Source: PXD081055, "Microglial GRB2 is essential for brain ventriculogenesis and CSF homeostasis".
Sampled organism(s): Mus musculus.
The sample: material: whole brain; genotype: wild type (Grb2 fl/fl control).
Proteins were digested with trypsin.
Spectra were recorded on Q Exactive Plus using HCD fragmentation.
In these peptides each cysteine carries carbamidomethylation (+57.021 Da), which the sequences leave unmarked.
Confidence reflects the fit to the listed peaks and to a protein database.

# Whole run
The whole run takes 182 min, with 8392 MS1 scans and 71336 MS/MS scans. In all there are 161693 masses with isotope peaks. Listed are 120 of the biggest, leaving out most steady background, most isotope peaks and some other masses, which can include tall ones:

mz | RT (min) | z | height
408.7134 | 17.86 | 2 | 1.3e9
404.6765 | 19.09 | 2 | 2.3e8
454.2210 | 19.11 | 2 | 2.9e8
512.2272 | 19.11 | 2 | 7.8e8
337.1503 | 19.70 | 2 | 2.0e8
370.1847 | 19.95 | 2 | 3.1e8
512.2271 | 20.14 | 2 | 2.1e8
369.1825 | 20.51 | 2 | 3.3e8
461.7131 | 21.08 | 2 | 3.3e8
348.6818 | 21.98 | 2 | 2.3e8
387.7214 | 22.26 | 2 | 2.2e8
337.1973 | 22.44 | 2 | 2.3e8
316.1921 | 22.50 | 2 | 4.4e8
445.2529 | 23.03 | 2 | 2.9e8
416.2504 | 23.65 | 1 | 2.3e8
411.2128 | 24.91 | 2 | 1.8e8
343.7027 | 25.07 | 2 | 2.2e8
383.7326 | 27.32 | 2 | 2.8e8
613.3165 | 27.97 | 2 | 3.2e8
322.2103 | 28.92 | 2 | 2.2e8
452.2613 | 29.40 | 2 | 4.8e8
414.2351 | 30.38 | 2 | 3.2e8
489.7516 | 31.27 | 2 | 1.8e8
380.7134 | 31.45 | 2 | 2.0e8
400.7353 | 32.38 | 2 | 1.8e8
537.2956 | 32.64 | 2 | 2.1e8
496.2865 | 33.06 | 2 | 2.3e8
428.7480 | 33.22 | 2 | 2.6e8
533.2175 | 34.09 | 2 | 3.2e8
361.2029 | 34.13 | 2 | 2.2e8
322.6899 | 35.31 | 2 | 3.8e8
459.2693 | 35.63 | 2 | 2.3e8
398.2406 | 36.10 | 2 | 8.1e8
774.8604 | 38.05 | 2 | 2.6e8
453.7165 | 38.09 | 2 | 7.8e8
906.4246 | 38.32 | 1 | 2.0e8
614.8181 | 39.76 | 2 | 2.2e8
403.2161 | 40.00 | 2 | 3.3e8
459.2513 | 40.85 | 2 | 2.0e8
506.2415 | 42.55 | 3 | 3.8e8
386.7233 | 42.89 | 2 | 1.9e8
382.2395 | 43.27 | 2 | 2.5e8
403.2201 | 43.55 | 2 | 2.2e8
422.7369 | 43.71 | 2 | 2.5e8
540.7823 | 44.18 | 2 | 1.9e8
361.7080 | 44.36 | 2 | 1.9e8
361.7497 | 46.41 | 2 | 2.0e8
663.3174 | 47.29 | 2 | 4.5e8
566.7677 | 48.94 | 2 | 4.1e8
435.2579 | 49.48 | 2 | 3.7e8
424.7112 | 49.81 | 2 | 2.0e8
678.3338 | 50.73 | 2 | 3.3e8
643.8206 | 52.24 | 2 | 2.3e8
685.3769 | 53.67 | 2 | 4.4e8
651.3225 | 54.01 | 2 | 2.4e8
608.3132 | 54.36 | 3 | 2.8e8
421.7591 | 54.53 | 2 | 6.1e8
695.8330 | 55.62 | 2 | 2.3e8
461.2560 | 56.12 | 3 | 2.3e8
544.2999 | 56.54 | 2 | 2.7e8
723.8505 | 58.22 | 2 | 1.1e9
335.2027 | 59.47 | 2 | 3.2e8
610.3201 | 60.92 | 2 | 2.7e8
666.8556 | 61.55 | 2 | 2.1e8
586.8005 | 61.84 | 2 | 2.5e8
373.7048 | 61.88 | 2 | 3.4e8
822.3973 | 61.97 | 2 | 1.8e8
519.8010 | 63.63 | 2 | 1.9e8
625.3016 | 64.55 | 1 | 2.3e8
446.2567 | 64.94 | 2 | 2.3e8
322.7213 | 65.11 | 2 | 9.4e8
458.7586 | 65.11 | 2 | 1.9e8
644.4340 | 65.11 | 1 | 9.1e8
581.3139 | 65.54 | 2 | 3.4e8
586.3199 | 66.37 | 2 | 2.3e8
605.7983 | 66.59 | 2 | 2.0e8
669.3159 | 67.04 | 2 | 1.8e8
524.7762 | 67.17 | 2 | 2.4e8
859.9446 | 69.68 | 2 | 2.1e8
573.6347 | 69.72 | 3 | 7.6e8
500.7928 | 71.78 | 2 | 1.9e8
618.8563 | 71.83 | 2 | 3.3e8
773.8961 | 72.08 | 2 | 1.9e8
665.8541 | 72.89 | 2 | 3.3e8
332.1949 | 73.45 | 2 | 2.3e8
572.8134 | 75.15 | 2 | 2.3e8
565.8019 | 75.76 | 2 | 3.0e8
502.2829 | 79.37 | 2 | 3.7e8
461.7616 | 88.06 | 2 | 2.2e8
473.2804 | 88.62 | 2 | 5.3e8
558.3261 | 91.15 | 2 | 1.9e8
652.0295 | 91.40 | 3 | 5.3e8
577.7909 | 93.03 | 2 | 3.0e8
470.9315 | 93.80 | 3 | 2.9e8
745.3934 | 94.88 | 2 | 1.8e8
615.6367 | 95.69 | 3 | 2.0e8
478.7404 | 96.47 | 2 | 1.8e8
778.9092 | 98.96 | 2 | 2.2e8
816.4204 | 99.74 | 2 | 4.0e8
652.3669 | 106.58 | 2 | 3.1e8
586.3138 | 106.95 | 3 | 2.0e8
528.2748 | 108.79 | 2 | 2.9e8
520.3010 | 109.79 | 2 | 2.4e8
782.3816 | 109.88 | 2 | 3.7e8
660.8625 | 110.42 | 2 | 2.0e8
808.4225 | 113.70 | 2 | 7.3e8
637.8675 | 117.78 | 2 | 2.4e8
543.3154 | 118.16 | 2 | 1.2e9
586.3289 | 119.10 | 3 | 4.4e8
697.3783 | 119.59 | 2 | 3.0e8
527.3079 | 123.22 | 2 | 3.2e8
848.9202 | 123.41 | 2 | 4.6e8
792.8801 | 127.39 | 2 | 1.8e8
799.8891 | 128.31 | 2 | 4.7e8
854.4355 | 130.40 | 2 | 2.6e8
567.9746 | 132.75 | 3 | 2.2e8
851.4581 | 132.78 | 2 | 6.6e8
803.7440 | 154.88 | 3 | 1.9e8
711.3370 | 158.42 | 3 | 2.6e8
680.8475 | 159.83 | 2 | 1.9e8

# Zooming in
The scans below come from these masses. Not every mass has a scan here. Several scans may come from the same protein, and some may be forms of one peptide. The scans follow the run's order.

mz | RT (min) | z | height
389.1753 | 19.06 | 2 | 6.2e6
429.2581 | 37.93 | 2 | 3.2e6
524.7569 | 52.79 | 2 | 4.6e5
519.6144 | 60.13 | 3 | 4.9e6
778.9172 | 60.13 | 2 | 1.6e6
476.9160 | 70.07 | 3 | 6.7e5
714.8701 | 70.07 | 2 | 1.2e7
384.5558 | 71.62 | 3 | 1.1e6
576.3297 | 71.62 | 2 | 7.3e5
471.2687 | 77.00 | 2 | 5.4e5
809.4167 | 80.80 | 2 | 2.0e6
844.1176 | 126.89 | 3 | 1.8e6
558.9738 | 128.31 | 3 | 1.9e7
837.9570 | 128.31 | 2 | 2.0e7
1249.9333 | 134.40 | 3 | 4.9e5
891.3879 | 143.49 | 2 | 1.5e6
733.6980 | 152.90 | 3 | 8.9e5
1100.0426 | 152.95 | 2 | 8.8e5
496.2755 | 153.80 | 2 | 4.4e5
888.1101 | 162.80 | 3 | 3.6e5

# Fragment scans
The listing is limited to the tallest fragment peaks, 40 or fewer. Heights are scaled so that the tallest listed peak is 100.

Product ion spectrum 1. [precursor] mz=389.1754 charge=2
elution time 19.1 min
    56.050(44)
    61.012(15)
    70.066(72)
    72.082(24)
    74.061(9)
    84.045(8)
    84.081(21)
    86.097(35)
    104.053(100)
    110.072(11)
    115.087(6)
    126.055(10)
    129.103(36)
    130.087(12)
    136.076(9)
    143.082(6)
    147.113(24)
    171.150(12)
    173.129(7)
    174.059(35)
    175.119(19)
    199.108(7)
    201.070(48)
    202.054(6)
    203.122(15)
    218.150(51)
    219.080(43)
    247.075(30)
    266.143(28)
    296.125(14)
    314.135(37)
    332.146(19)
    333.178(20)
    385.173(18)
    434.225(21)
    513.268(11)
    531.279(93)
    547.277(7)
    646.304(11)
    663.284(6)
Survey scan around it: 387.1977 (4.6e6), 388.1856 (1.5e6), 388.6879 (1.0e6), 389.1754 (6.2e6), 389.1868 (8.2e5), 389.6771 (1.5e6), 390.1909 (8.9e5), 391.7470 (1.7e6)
Ranking:
1) MDPTDAK: 0.99
From: Hsp90 co-chaperone Cdc37 (Cdc37, Q61081)
Peak annotations:
147.113 y1
218.150 y2
333.178 y3
434.225 y4
531.279 y5
266.143 y5(2+)
646.304 y6
247.075 b2
129.103 y1-18
130.087 y1-17
513.268 y5-18
219.080 a2
199.108 int(PT)
296.125 int(DPT-18)
314.135 int(DPT)
385.173 int(PTDA)
70.066 immonium P
74.061 immonium T
84.081 immonium K-17
104.053 immonium M

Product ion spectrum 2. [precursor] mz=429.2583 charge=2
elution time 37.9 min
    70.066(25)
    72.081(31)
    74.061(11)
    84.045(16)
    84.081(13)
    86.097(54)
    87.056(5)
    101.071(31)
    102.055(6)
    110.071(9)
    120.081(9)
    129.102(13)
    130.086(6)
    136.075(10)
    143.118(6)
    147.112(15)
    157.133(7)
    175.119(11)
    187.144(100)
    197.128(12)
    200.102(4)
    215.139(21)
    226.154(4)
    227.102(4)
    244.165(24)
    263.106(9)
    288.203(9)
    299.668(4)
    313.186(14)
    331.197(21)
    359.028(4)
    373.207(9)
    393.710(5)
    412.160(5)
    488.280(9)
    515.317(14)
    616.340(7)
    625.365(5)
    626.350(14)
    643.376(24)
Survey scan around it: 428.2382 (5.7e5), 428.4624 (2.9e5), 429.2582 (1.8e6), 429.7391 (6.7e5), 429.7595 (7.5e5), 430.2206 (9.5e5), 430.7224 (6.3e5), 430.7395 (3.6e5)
Ranking:
1) TLQAISPK: 0.99
From: Isoform 3 of Receptor-type tyrosine-protein phosphatase S (Ptprs, B0V2N1-3)
Peak annotations:
147.112 y1
244.165 y2
331.197 y3
515.317 y5
643.376 y6
215.139 b2
129.102 y1-18
130.086 y1-17
226.154 y2-18
313.186 y3-18
625.365 y6-18
626.350 y6-17
197.128 b2-18
74.061 a1
187.144 a2
200.102 int(QA)
70.066 immonium P
84.045 immonium Q-17
84.081 immonium K-17
86.097 immonium L/I
101.071 immonium Q

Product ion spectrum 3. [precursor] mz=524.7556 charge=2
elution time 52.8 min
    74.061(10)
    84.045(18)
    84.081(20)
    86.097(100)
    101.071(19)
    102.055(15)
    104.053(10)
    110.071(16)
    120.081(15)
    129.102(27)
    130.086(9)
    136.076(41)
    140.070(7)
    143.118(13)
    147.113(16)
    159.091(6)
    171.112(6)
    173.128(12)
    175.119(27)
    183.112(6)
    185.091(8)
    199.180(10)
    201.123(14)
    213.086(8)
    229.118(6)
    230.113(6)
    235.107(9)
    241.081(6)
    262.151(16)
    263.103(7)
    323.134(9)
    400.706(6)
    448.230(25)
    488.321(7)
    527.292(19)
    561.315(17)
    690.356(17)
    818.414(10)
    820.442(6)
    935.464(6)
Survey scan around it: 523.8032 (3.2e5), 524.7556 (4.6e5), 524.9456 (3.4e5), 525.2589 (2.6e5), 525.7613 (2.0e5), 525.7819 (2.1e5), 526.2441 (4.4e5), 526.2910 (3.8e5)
Ranking:
1) ETQELWSR: 0.99
From: Fructosamine-3-kinase (Fn3k, Q9ER35)
Peak annotations:
175.119 y1
262.151 y2
448.230 y3
561.315 y4
690.356 y5
818.414 y6
400.706 y6-18(2+)
213.086 b2-18
102.055 a1
230.113 int(TQ)
74.061 immonium T
84.045 immonium E-18
86.097 immonium L/I
101.071 immonium Q
159.091 immonium W

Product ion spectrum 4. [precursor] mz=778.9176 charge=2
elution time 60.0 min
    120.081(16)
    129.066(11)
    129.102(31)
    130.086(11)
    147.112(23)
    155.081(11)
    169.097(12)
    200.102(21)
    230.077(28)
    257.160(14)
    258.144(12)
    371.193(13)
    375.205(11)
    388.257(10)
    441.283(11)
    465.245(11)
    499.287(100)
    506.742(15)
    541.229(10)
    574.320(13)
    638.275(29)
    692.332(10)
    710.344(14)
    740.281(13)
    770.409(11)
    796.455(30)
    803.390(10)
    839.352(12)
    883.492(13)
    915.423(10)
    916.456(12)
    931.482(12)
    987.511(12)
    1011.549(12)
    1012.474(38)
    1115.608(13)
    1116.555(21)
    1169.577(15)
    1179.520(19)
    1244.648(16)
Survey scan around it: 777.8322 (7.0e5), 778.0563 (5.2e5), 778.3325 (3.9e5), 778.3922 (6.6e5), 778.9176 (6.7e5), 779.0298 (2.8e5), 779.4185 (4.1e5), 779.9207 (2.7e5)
Ranking:
1) KGAAIEALNDGELQK: 0.99
From: Hsc70-interacting protein (St13, Q99L47)
Peak annotations:
147.112 y1
388.257 y3
574.320 y5
803.390 y7
987.511 y9
1116.555 y10
257.160 b3
441.283 b5
1169.577 b12
129.102 y1-18
130.086 y1-17
258.144 y2-17
499.287 y4-18
169.097 b2-17
770.409 p-17(2+)
129.066 int(GA)
200.102 int(GAA)
230.077 int(ND)
371.193 int(ELQ)
Probable co-eluting peptide: TGSPGGPGVGGSPGGGAAGASPSLPPSAK (3+, m/z 778.06): b9 710.344, y8 796.455, y9 883.492, y11 1011.549

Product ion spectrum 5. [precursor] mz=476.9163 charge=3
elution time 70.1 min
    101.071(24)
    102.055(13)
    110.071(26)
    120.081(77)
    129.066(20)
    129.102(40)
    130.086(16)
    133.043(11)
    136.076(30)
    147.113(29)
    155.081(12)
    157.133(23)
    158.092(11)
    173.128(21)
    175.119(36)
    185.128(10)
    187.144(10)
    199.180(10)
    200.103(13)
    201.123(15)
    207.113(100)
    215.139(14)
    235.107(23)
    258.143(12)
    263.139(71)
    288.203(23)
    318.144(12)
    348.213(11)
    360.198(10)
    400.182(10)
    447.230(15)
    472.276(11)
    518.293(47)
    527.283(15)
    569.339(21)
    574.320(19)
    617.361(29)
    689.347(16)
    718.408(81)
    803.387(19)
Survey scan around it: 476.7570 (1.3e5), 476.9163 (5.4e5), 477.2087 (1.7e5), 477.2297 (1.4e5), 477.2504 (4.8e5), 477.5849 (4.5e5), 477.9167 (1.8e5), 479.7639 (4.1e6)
Relative to scan 4, the neutral mass is about 128.09 Da lighter. Shared peaks include scan 4's y1, y5 and y7. Moved by the same mass: scan 4's b3 to 129.066 (b2 here).
Ranking:
1) GAAIEALNDGELQK: 0.90
From: Hsc70-interacting protein (St13, Q99L47)
Peak annotations:
147.113 y1
574.320 y5
689.347 y6
803.387 y7
129.066 b2
200.103 b3
129.102 y1-18
130.086 y1-17
258.143 y2-17
101.071 a2
102.055 immonium E

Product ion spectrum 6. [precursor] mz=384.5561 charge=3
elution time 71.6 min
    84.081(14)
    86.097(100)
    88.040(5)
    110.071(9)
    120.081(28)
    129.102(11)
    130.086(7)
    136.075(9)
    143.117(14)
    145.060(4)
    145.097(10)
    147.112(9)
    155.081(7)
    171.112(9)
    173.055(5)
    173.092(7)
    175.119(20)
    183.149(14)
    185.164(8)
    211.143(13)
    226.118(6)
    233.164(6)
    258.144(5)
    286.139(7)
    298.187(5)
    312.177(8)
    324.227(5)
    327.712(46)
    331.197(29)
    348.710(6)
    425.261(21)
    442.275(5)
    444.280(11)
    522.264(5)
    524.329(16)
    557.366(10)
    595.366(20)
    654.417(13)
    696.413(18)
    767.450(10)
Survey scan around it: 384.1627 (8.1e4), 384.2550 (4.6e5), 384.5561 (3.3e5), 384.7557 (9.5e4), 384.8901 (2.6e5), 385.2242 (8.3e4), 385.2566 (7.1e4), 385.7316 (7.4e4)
Ranking:
1) DGLVATAVLHR: 0.99
From: Plexin-B2 (Plxnb2, B2RXS4)
Peak annotations:
175.119 y1
312.177 y2
425.261 y3
524.329 y4
595.366 y5
298.187 y5(2+)
696.413 y6
348.710 y6(2+)
767.450 y7
173.055 b2
286.139 b3
88.040 a1
145.060 a2
258.144 a3
143.117 int(GL-28)
145.097 int(AT-28)
155.081 int(AT-18)
171.112 int(GL)
173.092 int(AT)
86.097 immonium L/I
110.071 immonium H

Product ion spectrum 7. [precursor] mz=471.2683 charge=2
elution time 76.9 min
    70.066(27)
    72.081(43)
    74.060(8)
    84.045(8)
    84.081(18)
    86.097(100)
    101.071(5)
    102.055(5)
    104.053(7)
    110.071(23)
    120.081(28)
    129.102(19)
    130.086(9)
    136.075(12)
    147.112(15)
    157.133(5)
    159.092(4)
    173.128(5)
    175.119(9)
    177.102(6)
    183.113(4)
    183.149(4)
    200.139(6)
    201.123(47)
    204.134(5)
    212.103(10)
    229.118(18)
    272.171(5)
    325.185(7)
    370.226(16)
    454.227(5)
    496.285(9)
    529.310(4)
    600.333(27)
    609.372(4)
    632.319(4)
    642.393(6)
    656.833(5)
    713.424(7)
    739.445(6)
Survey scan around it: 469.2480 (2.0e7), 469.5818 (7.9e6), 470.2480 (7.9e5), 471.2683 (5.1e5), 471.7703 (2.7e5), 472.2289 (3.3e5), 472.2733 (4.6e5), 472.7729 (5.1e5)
Ranking:
1) DIIPNIEK: 0.90
From: Small ribosomal subunit protein uS15m (Mrps15, Q9DC71)
Peak annotations:
147.112 y1
600.333 y5
713.424 y6
229.118 b2
129.102 y1-18
130.086 y1-17
201.123 a2
212.103 int(PN)
325.185 int(IPN)
454.227 int(PNIE)
70.066 immonium P
84.045 immonium E-18
84.081 immonium K-17
86.097 immonium L/I
102.055 immonium E

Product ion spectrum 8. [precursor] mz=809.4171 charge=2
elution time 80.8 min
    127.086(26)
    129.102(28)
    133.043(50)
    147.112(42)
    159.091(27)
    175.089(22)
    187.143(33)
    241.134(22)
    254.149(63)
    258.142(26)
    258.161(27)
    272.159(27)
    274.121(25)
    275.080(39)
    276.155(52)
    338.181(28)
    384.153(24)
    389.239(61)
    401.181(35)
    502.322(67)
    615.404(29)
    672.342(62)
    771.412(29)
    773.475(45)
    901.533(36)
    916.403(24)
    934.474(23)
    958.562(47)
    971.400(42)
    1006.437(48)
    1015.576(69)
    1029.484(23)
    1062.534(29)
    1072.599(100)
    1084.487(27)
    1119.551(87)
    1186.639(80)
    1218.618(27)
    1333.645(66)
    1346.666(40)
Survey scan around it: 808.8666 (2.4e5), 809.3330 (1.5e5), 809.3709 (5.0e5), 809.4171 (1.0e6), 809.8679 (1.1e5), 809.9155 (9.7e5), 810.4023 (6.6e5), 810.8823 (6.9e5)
Ranking:
1) ASICNGGGGASALLIEK: 0.99
From: Acetyl-CoA acetyltransferase, mitochondrial (Acat1, Q8QZT1)
Peak annotations:
147.112 y1
276.155 y2
389.239 y3
502.322 y4
615.404 y5
773.475 y7
901.533 y9
958.562 y10
1015.576 y11
1072.599 y12
1186.639 y13
1346.666 y14
272.159 b3
129.102 y1-18
258.142 y2-18
254.149 b3-18
274.121 int(IC)
275.080 int(CN)
133.043 immonium C(cam)

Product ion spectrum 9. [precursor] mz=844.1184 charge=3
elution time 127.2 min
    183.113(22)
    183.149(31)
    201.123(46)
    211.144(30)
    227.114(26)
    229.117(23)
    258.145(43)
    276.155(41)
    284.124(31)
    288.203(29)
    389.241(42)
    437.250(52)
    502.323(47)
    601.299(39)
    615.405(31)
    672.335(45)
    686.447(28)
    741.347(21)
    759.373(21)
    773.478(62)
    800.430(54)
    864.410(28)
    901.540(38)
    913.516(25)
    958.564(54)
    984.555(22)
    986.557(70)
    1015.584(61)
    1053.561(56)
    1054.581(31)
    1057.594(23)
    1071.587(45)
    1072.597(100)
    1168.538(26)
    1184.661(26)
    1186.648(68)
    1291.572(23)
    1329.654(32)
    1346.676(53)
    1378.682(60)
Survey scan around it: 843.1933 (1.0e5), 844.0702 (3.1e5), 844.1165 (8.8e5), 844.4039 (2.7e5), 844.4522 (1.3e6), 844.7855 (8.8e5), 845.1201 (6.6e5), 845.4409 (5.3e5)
Compared with scan 8, the neutral mass is about 912.51 Da heavier. Recurring here: scan 8's y5, y7, y9, y10, y11, y12, y13 and y14. Moved by the same mass: scan 8's b3 to 1184.661 (b12 here).
Ranking:
1) ALKPGEFGLASICNGGGGASALLIEK: 0.99
From: Acetyl-CoA acetyltransferase, mitochondrial (Acat1, Q8QZT1)
Peak annotations:
276.155 y2
389.241 y3
502.323 y4
615.405 y5
686.447 y6
773.478 y7
901.540 y9
958.564 y10
1015.584 y11
1072.597 y12
1186.648 y13
1346.676 y14
800.430 b8
913.516 b9
984.555 b10
1071.587 b11
1184.661 b12
258.145 y2-18
1054.581 y12-18
1329.654 y14-17
1053.561 b11-18
183.113 int(SI-18)
201.123 int(SI)
284.124 int(PGE)
601.299 int(PGEFGL)

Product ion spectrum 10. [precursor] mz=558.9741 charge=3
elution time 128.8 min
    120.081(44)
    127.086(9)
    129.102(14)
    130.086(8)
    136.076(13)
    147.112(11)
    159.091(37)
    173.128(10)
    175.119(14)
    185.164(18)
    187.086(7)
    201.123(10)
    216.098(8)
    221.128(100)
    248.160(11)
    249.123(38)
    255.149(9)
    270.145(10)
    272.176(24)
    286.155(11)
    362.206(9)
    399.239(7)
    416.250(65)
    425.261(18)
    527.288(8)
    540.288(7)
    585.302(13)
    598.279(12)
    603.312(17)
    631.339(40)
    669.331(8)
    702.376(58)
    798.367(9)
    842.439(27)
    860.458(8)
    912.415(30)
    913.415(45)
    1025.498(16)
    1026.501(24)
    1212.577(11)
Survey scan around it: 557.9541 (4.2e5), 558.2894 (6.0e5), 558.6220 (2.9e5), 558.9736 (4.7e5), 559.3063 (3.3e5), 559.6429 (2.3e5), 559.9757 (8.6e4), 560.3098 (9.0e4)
Ranking:
1) TPIGSFLGSLASQPATK: 0.90
From: Acetyl-CoA acetyltransferase, mitochondrial (Acat1, Q8QZT1)
Peak annotations:
147.112 y1
248.160 y2
416.250 y4
631.339 y6
702.376 y7
603.312 b6
129.102 y1-18
130.086 y1-17
585.302 b6-18
842.439 b9-18
270.145 int(PAT)
120.081 immonium F
Probable co-eluting peptide: TFLVWINEEDHLR (3+, m/z 557.96): y1 175.119, b2 249.123, b3 362.206, y3 425.261, y4 540.288, y5 669.331, y6 798.367, y7 912.415, y8 1025.498

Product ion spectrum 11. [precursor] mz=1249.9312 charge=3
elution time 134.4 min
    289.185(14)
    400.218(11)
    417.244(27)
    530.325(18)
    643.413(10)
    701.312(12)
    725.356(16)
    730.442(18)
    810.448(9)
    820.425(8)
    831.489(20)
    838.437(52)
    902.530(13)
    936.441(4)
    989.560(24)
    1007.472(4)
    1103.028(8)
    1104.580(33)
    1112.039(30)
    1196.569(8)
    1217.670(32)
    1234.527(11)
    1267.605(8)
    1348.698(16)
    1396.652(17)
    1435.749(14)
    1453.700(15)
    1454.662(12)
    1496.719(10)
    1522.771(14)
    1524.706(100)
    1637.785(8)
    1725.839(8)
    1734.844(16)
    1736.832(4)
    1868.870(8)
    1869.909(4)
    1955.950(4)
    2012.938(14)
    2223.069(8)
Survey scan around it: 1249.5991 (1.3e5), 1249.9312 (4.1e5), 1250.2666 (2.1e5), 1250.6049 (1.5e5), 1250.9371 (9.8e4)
Ranking:
1) ASQLSTHLPTCAEGAPIGSGSSDSSMLDSATSLIQAAK as its M+1 isotope: 0.99
From: Catenin alpha-2 (Ctnna2, Q61301)
Peak annotations:
289.185 y3
417.244 y4
530.325 y5
643.413 y6
730.442 y7
831.489 y8
902.530 y9
989.560 y10
1104.580 y11
1217.670 y12
1348.698 y13
1435.749 y14
1522.771 y15
1637.785 y16
1868.870 y19
2012.938 y21
2223.069 y23
1112.039 y23(2+)
400.218 b4
725.356 b7
838.437 b8
1196.569 b11
1267.605 b12
1396.652 b13
1524.706 b15
1734.844 b17
1103.028 y23-18(2+)
820.425 b8-18
810.448 a8
1496.719 a15

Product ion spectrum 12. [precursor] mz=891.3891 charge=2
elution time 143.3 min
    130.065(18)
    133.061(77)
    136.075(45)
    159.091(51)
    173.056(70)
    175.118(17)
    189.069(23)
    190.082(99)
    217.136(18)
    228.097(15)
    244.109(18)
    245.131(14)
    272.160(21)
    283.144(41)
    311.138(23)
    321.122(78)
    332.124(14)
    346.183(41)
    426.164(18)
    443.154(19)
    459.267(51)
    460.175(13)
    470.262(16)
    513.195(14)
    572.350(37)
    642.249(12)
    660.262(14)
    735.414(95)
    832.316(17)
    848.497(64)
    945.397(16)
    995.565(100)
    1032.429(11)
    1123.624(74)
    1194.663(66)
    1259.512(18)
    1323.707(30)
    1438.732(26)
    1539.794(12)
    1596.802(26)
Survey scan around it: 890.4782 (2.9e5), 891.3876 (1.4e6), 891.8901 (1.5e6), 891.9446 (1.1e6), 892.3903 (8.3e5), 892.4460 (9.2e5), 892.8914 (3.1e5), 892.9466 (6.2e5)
Ranking:
1) YFDSFGDLSSASAIMGN: 0.99
From: Hemoglobin subunit beta-1 (Hbb-b1, P02088) (or a close relative)
Peak annotations:
133.061 y1
190.082 y2
321.122 y3
311.138 b2
426.164 b3
513.195 b4
660.262 b5
832.316 b7
945.397 b8
1032.429 b9
173.056 y2-17
642.249 b5-18
1259.512 b12-18
283.144 a2
272.160 int(SAI)
136.075 immonium Y

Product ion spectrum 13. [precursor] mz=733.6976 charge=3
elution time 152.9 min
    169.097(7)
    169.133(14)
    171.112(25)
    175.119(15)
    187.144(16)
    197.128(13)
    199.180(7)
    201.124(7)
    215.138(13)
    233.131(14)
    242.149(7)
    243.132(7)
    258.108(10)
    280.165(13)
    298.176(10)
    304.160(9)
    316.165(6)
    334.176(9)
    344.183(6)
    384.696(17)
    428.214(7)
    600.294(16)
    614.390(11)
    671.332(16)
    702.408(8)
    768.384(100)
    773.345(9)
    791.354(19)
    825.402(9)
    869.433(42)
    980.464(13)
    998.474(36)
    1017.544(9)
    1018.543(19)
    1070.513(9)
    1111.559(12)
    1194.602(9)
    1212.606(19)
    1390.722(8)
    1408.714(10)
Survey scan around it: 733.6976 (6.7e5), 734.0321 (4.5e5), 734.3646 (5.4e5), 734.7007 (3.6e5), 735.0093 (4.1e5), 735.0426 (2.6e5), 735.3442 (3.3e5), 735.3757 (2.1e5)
Ranking:
1) AVAGEFSEPVTLETPAFMFR: 0.99
From: Fibronectin type III and SPRY domain-containing protein 1 (Fsd1, Q7TPM6)
Peak annotations:
175.119 y1
600.294 y4
671.332 y5
768.384 y6
384.696 y6(2+)
869.433 y7
998.474 y8
1111.559 y9
1212.606 y10
1408.714 y12
171.112 b2
242.149 b3
428.214 b5
791.354 b8
980.464 y8-18
1194.602 y10-18
1390.722 y12-18
773.345 b8-18
1070.513 b11-18
169.097 int(PA)
169.133 int(PV-28)
187.144 int(TL-28)
197.128 int(PV)
201.124 int(VT)
215.138 int(TL)
243.132 int(LE)
258.108 int(AGE)
280.165 int(PVT-18)
298.176 int(PVT)
316.165 int(PAF)
344.183 int(TLE)

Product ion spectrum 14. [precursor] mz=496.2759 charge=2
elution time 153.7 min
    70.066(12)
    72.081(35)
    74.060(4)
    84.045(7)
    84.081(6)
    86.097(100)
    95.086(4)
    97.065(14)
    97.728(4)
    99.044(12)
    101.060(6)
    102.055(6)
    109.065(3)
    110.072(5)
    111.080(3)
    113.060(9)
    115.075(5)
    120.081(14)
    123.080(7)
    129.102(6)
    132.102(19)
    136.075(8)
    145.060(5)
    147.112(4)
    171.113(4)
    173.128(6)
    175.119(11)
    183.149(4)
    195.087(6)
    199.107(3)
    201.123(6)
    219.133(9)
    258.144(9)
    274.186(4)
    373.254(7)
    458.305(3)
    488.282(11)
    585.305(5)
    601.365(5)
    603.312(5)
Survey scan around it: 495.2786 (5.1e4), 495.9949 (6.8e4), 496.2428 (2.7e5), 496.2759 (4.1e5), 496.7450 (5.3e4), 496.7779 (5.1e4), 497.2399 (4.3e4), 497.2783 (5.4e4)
Ranking:
1) TPIGSFLGSL: 0.75
2) another sequence or form: 0.25
From: Acetyl-CoA acetyltransferase, mitochondrial (Acat1, Q8QZT1), if the peptide is right
Peak annotations:
132.102 y1
219.133 y2
199.107 b2
603.312 b6
201.123 y2-18
258.144 y3-18
585.305 b6-18
74.060 a1
171.113 a2
145.060 int(GS)
70.066 immonium P
86.097 immonium L/I
120.081 immonium F

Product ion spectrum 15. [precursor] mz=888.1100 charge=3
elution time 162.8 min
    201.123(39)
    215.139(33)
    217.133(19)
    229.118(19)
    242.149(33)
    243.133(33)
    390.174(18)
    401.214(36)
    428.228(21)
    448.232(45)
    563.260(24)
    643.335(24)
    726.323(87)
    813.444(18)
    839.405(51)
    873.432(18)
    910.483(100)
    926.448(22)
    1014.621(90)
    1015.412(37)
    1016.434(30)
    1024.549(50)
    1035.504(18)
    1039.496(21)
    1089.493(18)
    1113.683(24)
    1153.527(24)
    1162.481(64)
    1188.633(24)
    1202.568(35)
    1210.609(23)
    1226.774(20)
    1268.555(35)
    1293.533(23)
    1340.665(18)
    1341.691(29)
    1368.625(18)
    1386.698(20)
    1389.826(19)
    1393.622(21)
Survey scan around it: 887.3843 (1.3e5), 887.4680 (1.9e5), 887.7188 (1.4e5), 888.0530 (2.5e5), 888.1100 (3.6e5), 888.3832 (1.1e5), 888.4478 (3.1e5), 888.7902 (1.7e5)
Ranking:
1) QLWFPSNYVEEMINPAVLEPER as its M+1 isotope: 0.90
From: 1-phosphatidylinositol 4,5-bisphosphate phosphodiesterase gamma-1 (Plcg1, Q62077)
Peak annotations:
401.214 y3
643.335 y5
813.444 y7
910.483 y8
1024.549 y9
242.149 b2
428.228 b3
873.432 b7
1393.622 b11
1035.504 y18-17(2+)

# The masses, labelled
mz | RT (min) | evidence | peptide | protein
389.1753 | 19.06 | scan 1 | MDPTDAK | Cdc37
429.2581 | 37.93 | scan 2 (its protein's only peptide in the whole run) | TLQAISPK | Ptprs (rests on one peptide)
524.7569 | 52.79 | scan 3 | ETQELWSR | Fn3k
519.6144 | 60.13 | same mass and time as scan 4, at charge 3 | KGAAIEALNDGELQK | St13
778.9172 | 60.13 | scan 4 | KGAAIEALNDGELQK | St13
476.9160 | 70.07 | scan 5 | GAAIEALNDGELQK | St13
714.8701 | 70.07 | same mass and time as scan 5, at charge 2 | GAAIEALNDGELQK | St13
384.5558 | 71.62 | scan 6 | DGLVATAVLHR | Plxnb2
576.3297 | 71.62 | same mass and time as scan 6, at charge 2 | DGLVATAVLHR | Plxnb2
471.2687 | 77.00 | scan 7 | DIIPNIEK | Mrps15
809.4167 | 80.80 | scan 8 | ASICNGGGGASALLIEK | Acat1
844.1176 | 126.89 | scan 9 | ALKPGEFGLASICNGGGGASALLIEK | Acat1
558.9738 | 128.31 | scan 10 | TPIGSFLGSLASQPATK | Acat1
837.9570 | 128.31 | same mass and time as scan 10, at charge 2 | TPIGSFLGSLASQPATK | Acat1
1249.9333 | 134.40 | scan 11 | ASQLSTHLPTCAEGAPIGSGSSDSSMLDSATSLIQAAK as its M+1 isotope | Ctnna2
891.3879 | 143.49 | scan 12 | YFDSFGDLSSASAIMGN | Hbb-b1 (or a close relative)
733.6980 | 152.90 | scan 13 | AVAGEFSEPVTLETPAFMFR | Fsd1
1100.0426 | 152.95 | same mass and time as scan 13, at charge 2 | AVAGEFSEPVTLETPAFMFR | Fsd1
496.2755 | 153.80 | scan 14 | TPIGSFLGSL (uncertain) | Acat1, if the peptide is right
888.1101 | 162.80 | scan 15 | QLWFPSNYVEEMINPAVLEPER as its M+1 isotope | Plcg1

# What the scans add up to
- Scans 4 and 5: 2 peptides of Hsc70-interacting protein (St13, Q99L47). These scans cover residues 117-131 of its 371 residues.
- Scans 8, 9 and 10: 3 peptides of Acetyl-CoA acetyltransferase, mitochondrial (Acat1, Q8QZT1). These scans cover residues 47-63 and 398-423 of its 424 residues. Scan 14 may belong here too.